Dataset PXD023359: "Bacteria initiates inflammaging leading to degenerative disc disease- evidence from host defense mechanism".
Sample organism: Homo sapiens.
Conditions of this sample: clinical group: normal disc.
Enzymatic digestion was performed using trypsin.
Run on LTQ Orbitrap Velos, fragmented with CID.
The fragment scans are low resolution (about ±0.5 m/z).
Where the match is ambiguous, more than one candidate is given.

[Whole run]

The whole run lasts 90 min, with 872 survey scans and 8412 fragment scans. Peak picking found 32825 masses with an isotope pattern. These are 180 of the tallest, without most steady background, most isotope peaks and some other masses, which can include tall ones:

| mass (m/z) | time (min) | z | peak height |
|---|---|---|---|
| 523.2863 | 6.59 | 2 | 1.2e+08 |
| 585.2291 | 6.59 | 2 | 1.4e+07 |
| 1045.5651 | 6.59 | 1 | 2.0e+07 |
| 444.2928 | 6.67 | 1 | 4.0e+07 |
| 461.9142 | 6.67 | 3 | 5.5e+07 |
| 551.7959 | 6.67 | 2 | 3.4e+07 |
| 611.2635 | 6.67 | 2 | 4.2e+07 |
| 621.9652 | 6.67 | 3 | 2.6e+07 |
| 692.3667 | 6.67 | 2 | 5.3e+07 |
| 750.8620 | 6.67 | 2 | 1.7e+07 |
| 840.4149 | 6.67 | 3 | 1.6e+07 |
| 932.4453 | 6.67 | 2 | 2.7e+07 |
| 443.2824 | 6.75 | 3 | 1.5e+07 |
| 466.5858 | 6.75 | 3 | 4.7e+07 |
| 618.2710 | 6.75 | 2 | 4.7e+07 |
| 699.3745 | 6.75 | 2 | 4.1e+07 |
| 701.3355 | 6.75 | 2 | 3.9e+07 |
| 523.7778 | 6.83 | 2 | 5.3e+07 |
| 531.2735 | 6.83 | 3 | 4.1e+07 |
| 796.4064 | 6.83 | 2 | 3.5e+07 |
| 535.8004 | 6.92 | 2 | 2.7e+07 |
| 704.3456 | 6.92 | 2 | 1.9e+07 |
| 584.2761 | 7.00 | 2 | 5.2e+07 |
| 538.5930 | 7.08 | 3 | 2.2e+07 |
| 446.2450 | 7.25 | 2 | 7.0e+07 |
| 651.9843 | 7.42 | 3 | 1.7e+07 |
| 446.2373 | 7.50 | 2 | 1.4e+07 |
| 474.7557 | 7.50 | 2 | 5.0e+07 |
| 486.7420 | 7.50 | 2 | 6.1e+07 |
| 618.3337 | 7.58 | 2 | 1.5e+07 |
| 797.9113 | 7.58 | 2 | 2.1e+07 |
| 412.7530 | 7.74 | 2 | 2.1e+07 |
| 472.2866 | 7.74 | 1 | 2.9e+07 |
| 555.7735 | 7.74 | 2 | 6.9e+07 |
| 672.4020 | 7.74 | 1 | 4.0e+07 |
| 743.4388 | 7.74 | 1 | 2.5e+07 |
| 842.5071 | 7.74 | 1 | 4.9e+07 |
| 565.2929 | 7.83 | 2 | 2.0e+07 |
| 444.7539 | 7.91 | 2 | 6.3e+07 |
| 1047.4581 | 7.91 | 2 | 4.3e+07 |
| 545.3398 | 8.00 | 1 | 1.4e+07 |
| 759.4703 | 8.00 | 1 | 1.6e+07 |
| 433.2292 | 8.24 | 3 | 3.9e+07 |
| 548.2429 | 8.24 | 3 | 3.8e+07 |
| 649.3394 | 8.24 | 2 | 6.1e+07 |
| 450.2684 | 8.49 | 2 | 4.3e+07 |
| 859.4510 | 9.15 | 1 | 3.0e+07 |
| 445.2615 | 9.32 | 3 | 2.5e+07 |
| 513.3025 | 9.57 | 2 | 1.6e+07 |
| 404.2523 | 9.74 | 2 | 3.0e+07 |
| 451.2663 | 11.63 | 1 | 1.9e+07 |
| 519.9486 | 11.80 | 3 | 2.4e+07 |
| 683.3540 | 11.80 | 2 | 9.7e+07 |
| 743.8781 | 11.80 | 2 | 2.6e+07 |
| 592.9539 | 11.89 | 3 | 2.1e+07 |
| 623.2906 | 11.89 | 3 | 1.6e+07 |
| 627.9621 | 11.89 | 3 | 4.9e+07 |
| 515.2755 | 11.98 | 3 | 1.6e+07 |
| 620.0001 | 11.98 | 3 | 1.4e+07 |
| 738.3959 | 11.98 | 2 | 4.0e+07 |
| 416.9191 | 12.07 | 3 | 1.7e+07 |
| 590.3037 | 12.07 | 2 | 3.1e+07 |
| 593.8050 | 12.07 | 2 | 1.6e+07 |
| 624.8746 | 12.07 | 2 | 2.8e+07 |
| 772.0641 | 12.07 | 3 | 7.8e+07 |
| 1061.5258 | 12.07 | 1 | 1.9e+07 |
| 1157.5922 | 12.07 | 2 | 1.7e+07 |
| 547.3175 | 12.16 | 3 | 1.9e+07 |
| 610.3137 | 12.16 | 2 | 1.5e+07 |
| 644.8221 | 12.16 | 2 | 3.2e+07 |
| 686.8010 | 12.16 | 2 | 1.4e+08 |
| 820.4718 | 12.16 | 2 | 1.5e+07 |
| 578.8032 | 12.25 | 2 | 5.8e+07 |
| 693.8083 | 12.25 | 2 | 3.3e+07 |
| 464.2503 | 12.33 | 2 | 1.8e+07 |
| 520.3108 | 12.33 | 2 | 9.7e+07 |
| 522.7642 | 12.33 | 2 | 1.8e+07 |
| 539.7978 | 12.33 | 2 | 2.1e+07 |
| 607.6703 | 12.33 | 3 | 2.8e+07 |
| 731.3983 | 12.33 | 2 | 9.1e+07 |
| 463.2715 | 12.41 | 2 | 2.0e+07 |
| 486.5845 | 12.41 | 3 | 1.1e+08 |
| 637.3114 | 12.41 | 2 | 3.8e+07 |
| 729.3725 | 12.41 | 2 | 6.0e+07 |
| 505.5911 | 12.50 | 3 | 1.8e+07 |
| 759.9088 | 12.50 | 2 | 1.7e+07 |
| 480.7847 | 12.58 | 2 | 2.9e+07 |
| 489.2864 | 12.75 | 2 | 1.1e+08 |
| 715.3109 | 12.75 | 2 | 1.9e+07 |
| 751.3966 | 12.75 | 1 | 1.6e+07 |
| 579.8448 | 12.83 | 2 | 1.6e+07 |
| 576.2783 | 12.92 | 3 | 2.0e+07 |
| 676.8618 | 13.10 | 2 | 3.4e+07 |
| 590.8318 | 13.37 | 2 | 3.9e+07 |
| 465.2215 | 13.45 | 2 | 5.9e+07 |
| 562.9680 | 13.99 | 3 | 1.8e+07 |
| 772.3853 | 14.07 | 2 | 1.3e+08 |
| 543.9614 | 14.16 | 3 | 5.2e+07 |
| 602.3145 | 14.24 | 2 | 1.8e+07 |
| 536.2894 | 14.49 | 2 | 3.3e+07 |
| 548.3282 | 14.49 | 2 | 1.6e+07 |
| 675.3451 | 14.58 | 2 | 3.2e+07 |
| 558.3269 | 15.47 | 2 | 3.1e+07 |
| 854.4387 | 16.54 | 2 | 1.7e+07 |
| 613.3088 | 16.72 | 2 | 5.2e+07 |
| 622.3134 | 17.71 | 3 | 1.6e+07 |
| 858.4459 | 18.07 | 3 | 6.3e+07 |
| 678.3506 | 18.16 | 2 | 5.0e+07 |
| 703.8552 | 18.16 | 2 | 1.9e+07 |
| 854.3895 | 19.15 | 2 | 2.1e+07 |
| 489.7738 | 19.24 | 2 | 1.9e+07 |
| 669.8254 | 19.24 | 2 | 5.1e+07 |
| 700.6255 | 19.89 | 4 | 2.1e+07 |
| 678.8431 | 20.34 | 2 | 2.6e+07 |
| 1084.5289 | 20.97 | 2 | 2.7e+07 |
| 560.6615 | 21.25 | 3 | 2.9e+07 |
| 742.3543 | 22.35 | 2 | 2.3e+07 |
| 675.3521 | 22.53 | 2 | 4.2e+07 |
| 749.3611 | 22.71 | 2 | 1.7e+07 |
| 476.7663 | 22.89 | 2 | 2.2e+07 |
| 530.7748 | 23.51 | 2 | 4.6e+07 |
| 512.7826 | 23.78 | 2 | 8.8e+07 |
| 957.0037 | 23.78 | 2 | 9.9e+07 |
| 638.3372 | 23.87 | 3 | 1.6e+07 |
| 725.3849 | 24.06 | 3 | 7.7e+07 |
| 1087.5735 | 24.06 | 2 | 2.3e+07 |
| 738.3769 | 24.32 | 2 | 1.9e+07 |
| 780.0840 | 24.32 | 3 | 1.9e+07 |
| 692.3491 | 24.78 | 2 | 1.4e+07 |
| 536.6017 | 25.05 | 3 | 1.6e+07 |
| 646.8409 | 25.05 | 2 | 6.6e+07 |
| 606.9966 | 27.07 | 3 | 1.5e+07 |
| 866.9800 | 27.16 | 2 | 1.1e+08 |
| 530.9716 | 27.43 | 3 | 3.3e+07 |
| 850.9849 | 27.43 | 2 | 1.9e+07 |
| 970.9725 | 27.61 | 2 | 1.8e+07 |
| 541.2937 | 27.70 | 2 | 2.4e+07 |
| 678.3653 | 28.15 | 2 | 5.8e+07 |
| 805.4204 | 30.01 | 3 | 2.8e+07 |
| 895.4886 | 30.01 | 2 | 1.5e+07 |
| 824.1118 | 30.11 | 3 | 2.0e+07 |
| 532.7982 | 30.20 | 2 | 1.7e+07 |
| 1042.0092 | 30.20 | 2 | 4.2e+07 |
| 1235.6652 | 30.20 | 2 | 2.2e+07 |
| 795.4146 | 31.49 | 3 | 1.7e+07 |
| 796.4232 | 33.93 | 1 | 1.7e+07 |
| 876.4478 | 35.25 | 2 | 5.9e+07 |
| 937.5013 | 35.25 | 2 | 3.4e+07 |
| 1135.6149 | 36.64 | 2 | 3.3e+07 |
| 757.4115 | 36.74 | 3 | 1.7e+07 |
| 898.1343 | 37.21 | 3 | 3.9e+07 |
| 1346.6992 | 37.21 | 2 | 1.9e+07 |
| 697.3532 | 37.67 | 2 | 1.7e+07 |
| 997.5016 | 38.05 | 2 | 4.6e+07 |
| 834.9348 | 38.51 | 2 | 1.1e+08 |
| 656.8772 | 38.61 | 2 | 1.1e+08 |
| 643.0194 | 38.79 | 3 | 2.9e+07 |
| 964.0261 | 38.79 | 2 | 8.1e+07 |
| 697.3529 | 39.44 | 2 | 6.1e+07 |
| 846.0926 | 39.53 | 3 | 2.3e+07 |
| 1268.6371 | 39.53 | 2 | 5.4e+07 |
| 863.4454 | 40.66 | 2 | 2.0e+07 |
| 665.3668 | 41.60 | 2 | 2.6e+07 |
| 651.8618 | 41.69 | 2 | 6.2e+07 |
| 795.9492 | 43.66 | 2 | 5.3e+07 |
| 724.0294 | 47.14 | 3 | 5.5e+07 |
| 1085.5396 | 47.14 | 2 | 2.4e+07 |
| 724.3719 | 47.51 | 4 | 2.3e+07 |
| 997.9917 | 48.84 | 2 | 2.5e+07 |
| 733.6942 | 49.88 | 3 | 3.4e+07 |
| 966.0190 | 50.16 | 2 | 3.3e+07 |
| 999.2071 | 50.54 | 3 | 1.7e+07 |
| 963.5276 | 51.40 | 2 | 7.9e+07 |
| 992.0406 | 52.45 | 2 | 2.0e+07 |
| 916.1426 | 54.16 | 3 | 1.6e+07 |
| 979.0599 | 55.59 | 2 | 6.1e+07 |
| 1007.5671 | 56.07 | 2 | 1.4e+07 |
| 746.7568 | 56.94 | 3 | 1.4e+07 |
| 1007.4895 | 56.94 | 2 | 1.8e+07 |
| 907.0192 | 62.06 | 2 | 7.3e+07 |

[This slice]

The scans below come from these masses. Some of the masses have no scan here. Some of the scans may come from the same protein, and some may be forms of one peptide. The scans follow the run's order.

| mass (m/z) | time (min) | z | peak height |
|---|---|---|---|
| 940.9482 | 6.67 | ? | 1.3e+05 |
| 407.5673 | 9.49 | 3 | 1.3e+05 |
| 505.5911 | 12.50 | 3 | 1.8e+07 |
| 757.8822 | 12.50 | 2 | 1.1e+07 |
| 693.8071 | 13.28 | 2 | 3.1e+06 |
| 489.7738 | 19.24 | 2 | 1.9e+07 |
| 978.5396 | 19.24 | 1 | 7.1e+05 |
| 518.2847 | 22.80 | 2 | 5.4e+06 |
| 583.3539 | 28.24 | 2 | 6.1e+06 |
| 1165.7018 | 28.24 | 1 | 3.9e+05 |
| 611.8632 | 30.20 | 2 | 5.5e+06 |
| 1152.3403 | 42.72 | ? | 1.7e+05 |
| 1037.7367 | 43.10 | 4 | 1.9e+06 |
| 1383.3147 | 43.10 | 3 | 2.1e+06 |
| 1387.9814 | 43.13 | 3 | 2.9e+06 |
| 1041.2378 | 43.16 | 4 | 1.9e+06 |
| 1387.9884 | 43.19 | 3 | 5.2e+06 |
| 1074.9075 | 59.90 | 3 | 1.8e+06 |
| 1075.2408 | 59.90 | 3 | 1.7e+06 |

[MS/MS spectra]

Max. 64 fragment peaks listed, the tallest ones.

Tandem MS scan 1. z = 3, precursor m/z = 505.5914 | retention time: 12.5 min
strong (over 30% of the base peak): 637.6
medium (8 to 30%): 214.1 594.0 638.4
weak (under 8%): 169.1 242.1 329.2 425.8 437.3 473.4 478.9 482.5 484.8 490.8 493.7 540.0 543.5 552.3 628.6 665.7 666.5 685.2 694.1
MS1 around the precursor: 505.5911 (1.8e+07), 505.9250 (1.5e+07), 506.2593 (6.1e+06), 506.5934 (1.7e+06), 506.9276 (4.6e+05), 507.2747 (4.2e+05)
Peptide matches:
1) (+57.02)-AISTRYTLDFDR (prob. 85%)
2) something unlisted (prob. 15%)
Peak labels: 214.1 (a2), 242.1 (b2), 552.3 (y4), 594.0 (y9^2), 628.6 (y10-H2O^2), 637.6 (y10^2), 694.1 (y11^2)

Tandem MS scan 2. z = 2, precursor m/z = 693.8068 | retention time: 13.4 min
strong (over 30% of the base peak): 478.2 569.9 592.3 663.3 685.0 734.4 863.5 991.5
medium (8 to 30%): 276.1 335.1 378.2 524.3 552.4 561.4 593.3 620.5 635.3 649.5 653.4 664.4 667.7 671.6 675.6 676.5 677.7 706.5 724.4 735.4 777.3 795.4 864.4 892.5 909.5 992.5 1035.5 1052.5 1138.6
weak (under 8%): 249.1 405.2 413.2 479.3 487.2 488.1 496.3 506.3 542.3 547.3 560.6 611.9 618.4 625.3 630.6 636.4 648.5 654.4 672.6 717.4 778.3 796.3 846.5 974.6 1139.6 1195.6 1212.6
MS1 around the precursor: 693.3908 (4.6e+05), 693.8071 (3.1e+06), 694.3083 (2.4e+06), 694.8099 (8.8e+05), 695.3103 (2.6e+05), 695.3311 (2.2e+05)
Peptide matches:
1) FTFQEAANE(+14.02)C(+57.02)R (prob. 90%)
Peak labels: 249.1 (b2), 335.1 (y2), 378.2 (b3-H2O), 478.2 (y3), 479.3 (y3 M+1), 506.3 (b4-H2O), 524.3 (b4), 569.9 (y9^2), 592.3 (y4), 593.3 (y4 M+1), 620.5 (y10^2), 625.3 (a5), 635.3 (b5-H2O), 653.4 (b5), 654.4 (b5 M+1), 663.3 (y5), 664.4 (y5 M+1), 685.0 (precursor-H2O^2), 706.5 (b6-H2O), 717.4 (y6-NH3), 724.4 (b6), 734.4 (y6), 735.4 (y6 M+1), 777.3 (b7-H2O), 795.4 (b7), 796.3 (b7 M+1), 846.5 (y7-NH3), 863.5 (y7), 864.4 (y7 M+1), 892.5 (b8-NH3), 909.5 (b8), 974.6 (y8-NH3), 991.5 (y8), 992.5 (y8 M+1), 1035.5 (b9-NH3), 1052.5 (b9), 1138.6 (y9), 1139.6 (y9 M+1), 1195.6 (b10-NH3), 1212.6 (b10)

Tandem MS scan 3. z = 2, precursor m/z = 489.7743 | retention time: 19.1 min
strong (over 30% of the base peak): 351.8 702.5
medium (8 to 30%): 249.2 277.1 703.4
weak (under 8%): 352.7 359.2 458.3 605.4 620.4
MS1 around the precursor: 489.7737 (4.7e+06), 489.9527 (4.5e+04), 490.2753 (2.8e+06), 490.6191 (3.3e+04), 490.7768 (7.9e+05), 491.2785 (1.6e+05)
Peptide matches:
1) YLPFVPSR (prob. 99%)
Peak labels: 249.2 (a2), 277.1 (b2), 351.8 (y6^2), 359.2 (y3), 458.3 (y4), 605.4 (y5), 620.4 (b5), 702.5 (y6), 703.4 (y6 M+1)

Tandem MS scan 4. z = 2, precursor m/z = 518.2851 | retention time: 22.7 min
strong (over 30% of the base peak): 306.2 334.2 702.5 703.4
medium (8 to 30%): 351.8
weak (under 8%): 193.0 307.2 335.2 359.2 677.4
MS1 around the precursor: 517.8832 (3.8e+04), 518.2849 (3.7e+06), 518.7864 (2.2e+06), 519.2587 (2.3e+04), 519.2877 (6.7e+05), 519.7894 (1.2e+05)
Peptide matches:
1) (+57.02)-YLPFVPSR (prob. 35%)
2) something unlisted (prob. 65%)
Peak labels: 193.0 (a1), 306.2 (a2), 334.2 (b2), 351.8 (y6^2), 359.2 (y3), 677.4 (b5), 702.5 (y6), 703.4 (y6 M+1)

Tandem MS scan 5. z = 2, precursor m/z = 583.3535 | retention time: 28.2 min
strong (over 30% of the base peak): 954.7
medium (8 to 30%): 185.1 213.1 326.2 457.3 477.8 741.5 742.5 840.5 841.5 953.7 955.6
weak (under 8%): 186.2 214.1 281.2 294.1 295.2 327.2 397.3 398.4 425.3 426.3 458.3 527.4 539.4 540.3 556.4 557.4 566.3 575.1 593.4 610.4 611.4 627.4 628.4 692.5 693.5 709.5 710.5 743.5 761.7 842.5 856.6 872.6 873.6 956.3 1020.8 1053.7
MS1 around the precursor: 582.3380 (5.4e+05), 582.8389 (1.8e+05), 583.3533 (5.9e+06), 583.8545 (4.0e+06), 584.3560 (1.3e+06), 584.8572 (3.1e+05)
Peptide matches:
1) LVLVNAVYFK (prob. 99%)
Peak labels: 185.1 (a2), 213.1 (b2), 294.1 (y2), 326.2 (b3), 397.3 (a4), 425.3 (b4), 457.3 (y3), 556.4 (y4), 593.4 (b6-NH3), 627.4 (y5), 692.5 (b7-NH3), 709.5 (b7), 741.5 (y6), 840.5 (y7), 872.6 (b8), 953.7 (y8)

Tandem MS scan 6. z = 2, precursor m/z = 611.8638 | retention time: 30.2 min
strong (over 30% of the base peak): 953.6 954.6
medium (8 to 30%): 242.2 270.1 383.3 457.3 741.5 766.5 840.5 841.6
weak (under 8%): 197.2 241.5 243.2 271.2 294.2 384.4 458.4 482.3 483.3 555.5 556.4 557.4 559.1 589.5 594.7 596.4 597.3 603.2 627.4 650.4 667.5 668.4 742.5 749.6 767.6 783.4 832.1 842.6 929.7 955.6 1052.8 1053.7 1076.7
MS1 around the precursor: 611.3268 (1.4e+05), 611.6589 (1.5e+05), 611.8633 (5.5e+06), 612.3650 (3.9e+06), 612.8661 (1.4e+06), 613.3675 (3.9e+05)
Against scan 5, the neutral mass is about 57.02 Da heavier. Shared peaks include scan 5's y2, y3, y4, y5, y6, y7 and y8. Shifted by that mass: scan 5's b2 to 270.1, b3 to 383.3, b4 to 482.3, b7 to 766.5, b8 to 929.7.
Peptide matches:
1) (+57.02)-LVLVNAVYFK (prob. 65%)
2) something unlisted (prob. 35%)
Peak labels: 242.2 (a2), 270.1 (b2), 294.2 (y2), 383.3 (b3), 384.4 (b3 M+1), 457.3 (y3), 458.4 (y3 M+1), 482.3 (b4), 483.3 (b4 M+1), 556.4 (y4), 557.4 (y4 M+1), 596.4 (b5), 627.4 (y5), 667.5 (b6), 668.4 (b6 M+1), 741.5 (y6), 742.5 (y6 M+1), 766.5 (b7), 767.6 (b7 M+1), 840.5 (y7), 841.6 (y7 M+1), 929.7 (b8), 953.6 (y8), 954.6 (y8 M+1), 1052.8 (y9), 1053.7 (y9 M+1), 1076.7 (b9)

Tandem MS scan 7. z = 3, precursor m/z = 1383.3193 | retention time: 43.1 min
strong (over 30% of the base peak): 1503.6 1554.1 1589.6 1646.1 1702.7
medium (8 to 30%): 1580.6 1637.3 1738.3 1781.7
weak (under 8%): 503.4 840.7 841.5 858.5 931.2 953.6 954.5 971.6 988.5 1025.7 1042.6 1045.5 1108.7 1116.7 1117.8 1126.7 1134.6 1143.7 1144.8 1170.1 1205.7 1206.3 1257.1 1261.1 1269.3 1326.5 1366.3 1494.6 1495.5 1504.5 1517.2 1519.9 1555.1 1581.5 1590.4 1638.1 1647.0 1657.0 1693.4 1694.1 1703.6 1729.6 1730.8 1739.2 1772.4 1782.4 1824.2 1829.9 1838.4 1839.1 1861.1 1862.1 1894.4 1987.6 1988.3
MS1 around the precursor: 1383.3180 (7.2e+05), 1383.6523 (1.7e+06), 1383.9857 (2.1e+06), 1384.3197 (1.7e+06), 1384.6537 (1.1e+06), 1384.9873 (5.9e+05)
Peptide matches:
1) AC(+57.02)LQNSAIIATPEQLQAAYEDGFHQC(+57.02)DAGWLADQTVR (prob. 99%)
Peak labels: 503.4 (y4), 858.5 (b8), 931.2 (y16^2), 953.6 (b9-H2O), 1025.7 (b10-NH3), 1042.6 (b10), 1045.5 (y9), 1116.7 (y10), 1117.8 (y10 M+1), 1126.7 (b11-NH3), 1134.6 (y19^2), 1143.7 (b11), 1170.1 (y20^2), 1326.5 (y23^2), 1503.6 (y26^2), 1519.9 (y13), 1554.1 (y27^2), 1580.6 (y28-H2O^2 or b29^2), 1589.6 (y28^2), 1646.1 (y29^2), 1657.0 (y14), 1702.7 (y30^2), 1738.3 (y31^2), 1781.7 (y32^2), 1838.4 (y33^2), 1861.1 (y16), 1862.1 (y16 M+1), 1987.6 (b36^2)

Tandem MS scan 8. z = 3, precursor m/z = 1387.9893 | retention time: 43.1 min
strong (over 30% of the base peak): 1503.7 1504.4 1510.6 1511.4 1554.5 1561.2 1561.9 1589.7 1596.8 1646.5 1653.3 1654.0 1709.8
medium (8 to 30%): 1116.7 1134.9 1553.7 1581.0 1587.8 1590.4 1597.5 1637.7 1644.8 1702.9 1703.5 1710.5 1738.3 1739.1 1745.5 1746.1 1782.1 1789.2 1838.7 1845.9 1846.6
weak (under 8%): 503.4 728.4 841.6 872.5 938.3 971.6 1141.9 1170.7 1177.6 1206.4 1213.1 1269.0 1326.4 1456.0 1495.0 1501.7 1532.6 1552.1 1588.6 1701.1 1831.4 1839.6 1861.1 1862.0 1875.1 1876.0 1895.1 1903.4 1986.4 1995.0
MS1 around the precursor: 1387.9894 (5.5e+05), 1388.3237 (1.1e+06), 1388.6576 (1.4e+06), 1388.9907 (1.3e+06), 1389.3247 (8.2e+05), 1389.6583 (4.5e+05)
Peptide matches:
1) AC(+71.04)LQNSAIIATPEQLQAAYEDGFHQC(+57.02)DAGWLADQTVR (prob. 35%)
2) something unlisted (prob. 65%)
Peak labels: 503.4 (y4), 872.5 (b8), 1116.7 (y10), 1134.9 (y19^2), 1326.4 (y23^2), 1501.7 (y13-H2O), 1503.7 (y26^2), 1553.7 (y27^2), 1587.8 (b29^2), 1589.7 (y28^2), 1738.3 (y31^2), 1838.7 (y33^2), 1861.1 (y16), 1862.0 (y16 M+1), 1895.1 (b18)

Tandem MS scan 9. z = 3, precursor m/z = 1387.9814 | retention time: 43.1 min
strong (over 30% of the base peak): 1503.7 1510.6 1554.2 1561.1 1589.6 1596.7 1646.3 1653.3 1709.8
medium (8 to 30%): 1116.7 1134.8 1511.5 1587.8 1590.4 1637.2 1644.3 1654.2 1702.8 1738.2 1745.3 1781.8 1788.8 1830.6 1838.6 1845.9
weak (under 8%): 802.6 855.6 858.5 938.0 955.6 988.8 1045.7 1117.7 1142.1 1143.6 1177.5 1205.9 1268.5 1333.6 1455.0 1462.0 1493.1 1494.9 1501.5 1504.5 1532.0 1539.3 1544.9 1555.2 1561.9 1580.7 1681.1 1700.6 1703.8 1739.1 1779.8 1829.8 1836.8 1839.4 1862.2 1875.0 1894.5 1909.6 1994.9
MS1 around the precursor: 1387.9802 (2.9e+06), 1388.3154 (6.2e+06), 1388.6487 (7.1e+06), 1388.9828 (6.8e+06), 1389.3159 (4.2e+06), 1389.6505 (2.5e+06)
Relative to scan 7, this peptide measures about 13.99 Da heavier. Recurring here: scan 7's b8, b11, y9 and y10. Moved by the same mass, divided by the ion's charge: scan 7's y16 to 1875.0, y16^2 to 938.0, y26^2 to 1510.6, y27^2 to 1561.1, y28^2 to 1596.7.
Peptide matches:
1) AC(+57.02)LQNSAIIATPEQLQAAYEDGFHQC(+71.04)DAGWLADQTVR (prob. 65%)
2) something unlisted (prob. 35%)
Peak labels: 802.6 (y7), 858.5 (b8), 938.0 (y16^2), 1045.7 (y9), 1116.7 (y10), 1117.7 (y10 M+1), 1143.6 (b11), 1462.0 (y25^2), 1510.6 (y26^2), 1561.1 (y27^2), 1587.8 (b29^2), 1596.7 (y28^2), 1709.8 (y30^2), 1745.3 (y31^2), 1781.8 (a17), 1788.8 (y32^2), 1830.6 (b33^2), 1875.0 (y16), 1894.5 (b34^2), 1909.6 (y34^2)

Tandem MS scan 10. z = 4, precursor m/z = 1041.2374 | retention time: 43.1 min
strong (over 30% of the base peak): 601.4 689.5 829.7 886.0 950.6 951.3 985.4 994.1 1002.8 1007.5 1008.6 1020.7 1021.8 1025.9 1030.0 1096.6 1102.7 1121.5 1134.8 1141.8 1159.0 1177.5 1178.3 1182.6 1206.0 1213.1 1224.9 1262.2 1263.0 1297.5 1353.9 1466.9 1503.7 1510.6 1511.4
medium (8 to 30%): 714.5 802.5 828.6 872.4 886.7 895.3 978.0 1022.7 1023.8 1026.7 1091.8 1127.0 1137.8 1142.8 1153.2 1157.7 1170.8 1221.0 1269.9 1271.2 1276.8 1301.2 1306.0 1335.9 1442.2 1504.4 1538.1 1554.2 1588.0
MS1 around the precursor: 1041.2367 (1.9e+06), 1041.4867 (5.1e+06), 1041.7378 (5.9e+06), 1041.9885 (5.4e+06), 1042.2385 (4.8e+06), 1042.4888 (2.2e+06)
Peptide matches:
1) AC(+71.04)LQNSAIIATPEQLQAAYEDGFHQC(+57.02)DAGWLADQTVR (prob. 35%)
2) something unlisted (prob. 65%)
Peak labels: 689.5 (y6), 802.5 (y7), 872.4 (b8), 985.4 (b9), 1002.8 (y26^3), 1030.0 (b19^2), 1134.8 (y19^2), 1157.7 (b11), 1159.0 (y31^3), 1206.0 (y21^2), 1269.9 (y22^2), 1503.7 (y26^2), 1588.0 (b29^2)

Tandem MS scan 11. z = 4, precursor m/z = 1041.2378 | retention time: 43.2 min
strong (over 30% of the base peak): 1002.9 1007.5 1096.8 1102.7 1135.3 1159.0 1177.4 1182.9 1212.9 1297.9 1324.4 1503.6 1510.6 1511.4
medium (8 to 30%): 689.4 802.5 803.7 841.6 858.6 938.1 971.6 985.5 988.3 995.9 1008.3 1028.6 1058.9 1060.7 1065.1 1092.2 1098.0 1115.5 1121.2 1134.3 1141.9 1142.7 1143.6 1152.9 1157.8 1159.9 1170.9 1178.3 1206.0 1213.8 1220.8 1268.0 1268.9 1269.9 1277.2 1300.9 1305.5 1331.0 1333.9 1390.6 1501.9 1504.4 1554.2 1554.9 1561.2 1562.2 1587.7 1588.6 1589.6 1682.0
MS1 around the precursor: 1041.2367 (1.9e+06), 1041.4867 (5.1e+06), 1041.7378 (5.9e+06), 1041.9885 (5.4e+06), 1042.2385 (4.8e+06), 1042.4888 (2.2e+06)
Peptide matches:
1) AC(+71.04)LQNSAIIATPEQLQAAYEDGFHQC(+57.02)DAGWLADQTVR (prob. 30%)
2) something unlisted (prob. 70%)
Peak labels: 689.4 (y6), 802.5 (y7), 803.7 (y7 M+1), 971.6 (y8-NH3), 985.5 (b9), 988.3 (y8 or y17^2), 1002.9 (y26^3), 1028.6 (y9-NH3 or a10), 1135.3 (y30^3), 1142.7 (b21-H2O^2), 1157.8 (b11), 1159.0 (y31^3), 1206.0 (y21^2), 1269.9 (y22^2), 1390.6 (y24^2), 1503.6 (y26^2), 1554.2 (y27^2), 1587.7 (b29^2)

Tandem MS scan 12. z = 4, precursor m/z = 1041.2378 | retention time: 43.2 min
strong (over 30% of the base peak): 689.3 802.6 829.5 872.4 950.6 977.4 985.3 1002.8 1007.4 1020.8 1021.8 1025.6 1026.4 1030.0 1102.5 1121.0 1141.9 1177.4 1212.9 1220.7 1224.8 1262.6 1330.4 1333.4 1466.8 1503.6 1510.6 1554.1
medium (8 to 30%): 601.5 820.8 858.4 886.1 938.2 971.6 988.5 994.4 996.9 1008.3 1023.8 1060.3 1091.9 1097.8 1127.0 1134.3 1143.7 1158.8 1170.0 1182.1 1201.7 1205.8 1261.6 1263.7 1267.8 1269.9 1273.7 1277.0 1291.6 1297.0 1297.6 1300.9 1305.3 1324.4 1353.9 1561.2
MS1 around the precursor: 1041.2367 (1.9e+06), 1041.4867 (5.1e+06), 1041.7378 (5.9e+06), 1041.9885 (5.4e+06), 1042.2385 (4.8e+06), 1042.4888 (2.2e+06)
Peptide matches: no reliable match

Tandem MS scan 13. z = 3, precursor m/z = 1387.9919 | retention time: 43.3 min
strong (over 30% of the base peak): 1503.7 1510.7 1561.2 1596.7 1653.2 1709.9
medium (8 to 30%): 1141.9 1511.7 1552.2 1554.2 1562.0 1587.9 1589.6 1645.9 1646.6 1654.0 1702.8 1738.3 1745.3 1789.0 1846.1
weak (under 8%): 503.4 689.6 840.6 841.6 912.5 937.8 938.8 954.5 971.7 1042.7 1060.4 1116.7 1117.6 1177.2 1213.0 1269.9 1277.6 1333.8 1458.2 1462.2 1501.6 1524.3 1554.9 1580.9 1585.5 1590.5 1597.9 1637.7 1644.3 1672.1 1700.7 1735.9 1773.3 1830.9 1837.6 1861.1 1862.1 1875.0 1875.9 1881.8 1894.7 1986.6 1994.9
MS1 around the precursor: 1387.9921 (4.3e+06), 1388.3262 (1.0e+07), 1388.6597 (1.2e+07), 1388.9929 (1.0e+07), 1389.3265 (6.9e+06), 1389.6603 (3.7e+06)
Peptide matches: unknown

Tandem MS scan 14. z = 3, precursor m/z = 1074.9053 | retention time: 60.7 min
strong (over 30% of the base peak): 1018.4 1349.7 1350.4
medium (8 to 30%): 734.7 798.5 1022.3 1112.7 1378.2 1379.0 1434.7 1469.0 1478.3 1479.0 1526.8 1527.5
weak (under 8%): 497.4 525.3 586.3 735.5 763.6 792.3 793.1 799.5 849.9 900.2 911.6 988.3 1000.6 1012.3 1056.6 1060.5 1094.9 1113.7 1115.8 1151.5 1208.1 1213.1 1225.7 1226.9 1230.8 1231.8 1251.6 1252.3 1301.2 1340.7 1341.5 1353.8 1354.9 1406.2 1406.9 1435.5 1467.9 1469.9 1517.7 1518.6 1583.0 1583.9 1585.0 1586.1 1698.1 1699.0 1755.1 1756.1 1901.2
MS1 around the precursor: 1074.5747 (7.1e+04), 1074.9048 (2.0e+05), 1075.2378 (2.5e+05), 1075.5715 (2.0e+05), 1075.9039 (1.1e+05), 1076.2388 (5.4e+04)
Peptide matches:
1) IPAPVSSVC(+57.02)SQTNGALGPTPTPAPPAPEPAALR isolated at M+1 (prob. 30%)
2) something unlisted (prob. 70%)
Peak labels: 911.6 (b9), 1000.6 (y10-H2O), 1018.4 (b21^2 or y10), 1112.7 (y23^2)

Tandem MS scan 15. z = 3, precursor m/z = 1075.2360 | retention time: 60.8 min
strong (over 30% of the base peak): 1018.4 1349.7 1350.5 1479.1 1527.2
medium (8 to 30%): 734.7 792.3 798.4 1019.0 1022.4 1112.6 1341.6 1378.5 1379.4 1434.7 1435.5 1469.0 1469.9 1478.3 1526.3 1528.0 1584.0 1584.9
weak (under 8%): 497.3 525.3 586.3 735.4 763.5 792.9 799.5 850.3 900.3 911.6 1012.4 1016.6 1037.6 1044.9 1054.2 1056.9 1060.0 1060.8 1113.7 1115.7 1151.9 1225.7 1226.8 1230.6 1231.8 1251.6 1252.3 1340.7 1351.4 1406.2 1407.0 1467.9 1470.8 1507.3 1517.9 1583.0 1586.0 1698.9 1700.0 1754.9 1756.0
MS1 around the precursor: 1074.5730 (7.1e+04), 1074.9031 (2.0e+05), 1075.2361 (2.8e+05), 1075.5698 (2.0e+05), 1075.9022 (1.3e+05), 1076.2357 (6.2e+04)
Peptide matches:
1) IPAPVSSVC(+57.02)SQTNGALGPTPTPAPPAPEPAALR isolated at M+2 (prob. 30%)
2) something unlisted (prob. 70%)
Peak labels: 792.3 (y16^2 or b16^2), 911.6 (b9), 1018.4 (y10 or b21^2), 1112.6 (y23^2), 1341.6 (b13)

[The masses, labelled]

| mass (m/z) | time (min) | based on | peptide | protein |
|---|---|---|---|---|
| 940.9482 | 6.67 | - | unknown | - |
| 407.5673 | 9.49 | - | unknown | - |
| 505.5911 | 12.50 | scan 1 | (+57.02)-AISTRYTLDFDR | ACAN |
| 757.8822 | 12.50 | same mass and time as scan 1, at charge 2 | (+57.02)-AISTRYTLDFDR | ACAN |
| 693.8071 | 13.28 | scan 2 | FTFQEAANE(+14.02)C(+57.02)R | ACAN |
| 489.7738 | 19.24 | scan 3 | YLPFVPSR | FMOD |
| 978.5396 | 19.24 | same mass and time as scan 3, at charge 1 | YLPFVPSR | FMOD |
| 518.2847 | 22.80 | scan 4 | (+57.02)-YLPFVPSR (only a guess) | FMOD, if the peptide is right |
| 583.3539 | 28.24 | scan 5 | LVLVNAVYFK | SERPINE2 (or a close relative) |
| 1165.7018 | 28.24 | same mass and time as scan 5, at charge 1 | LVLVNAVYFK | SERPINE2 (or a close relative) |
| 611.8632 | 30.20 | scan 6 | (+57.02)-LVLVNAVYFK (uncertain) | SERPINE2 (or a close relative), if the peptide is right |
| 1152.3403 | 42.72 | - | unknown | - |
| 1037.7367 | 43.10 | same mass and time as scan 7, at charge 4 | AC(+57.02)LQNSAIIATPEQLQAAYEDGFHQC(+57.02)DAGWLADQTVR | ACAN |
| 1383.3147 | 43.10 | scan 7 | AC(+57.02)LQNSAIIATPEQLQAAYEDGFHQC(+57.02)DAGWLADQTVR | ACAN |
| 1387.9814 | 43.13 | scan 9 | AC(+57.02)LQNSAIIATPEQLQAAYEDGFHQC(+71.04)DAGWLADQTVR (uncertain) | ACAN, if the peptide is right |
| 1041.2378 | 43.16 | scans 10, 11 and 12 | AC(+71.04)LQNSAIIATPEQLQAAYEDGFHQC(+57.02)DAGWLADQTVR (only a guess) | ACAN, if the peptide is right |
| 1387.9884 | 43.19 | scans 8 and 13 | AC(+71.04)LQNSAIIATPEQLQAAYEDGFHQC(+57.02)DAGWLADQTVR (only a guess) | ACAN, if the peptide is right |
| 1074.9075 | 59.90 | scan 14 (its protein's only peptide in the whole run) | IPAPVSSVC(+57.02)SQTNGALGPTPTPAPPAPEPAALR isolated at M+1 (only a guess) | LRFN3, if the peptide is right (rests on one peptide) |
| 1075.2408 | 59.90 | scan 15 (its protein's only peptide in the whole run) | IPAPVSSVC(+57.02)SQTNGALGPTPTPAPPAPEPAALR isolated at M+2 (only a guess) | LRFN3, if the peptide is right (rests on one peptide) |

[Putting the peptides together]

- Scans 1, 2 and 7: 3 peptides of Aggrecan core protein (ACAN, P16112). These scans cover residues 159-170, 174-210 and 264-274 of its 2530 residues. Scans 8, 9, 10 and 11 may belong here too.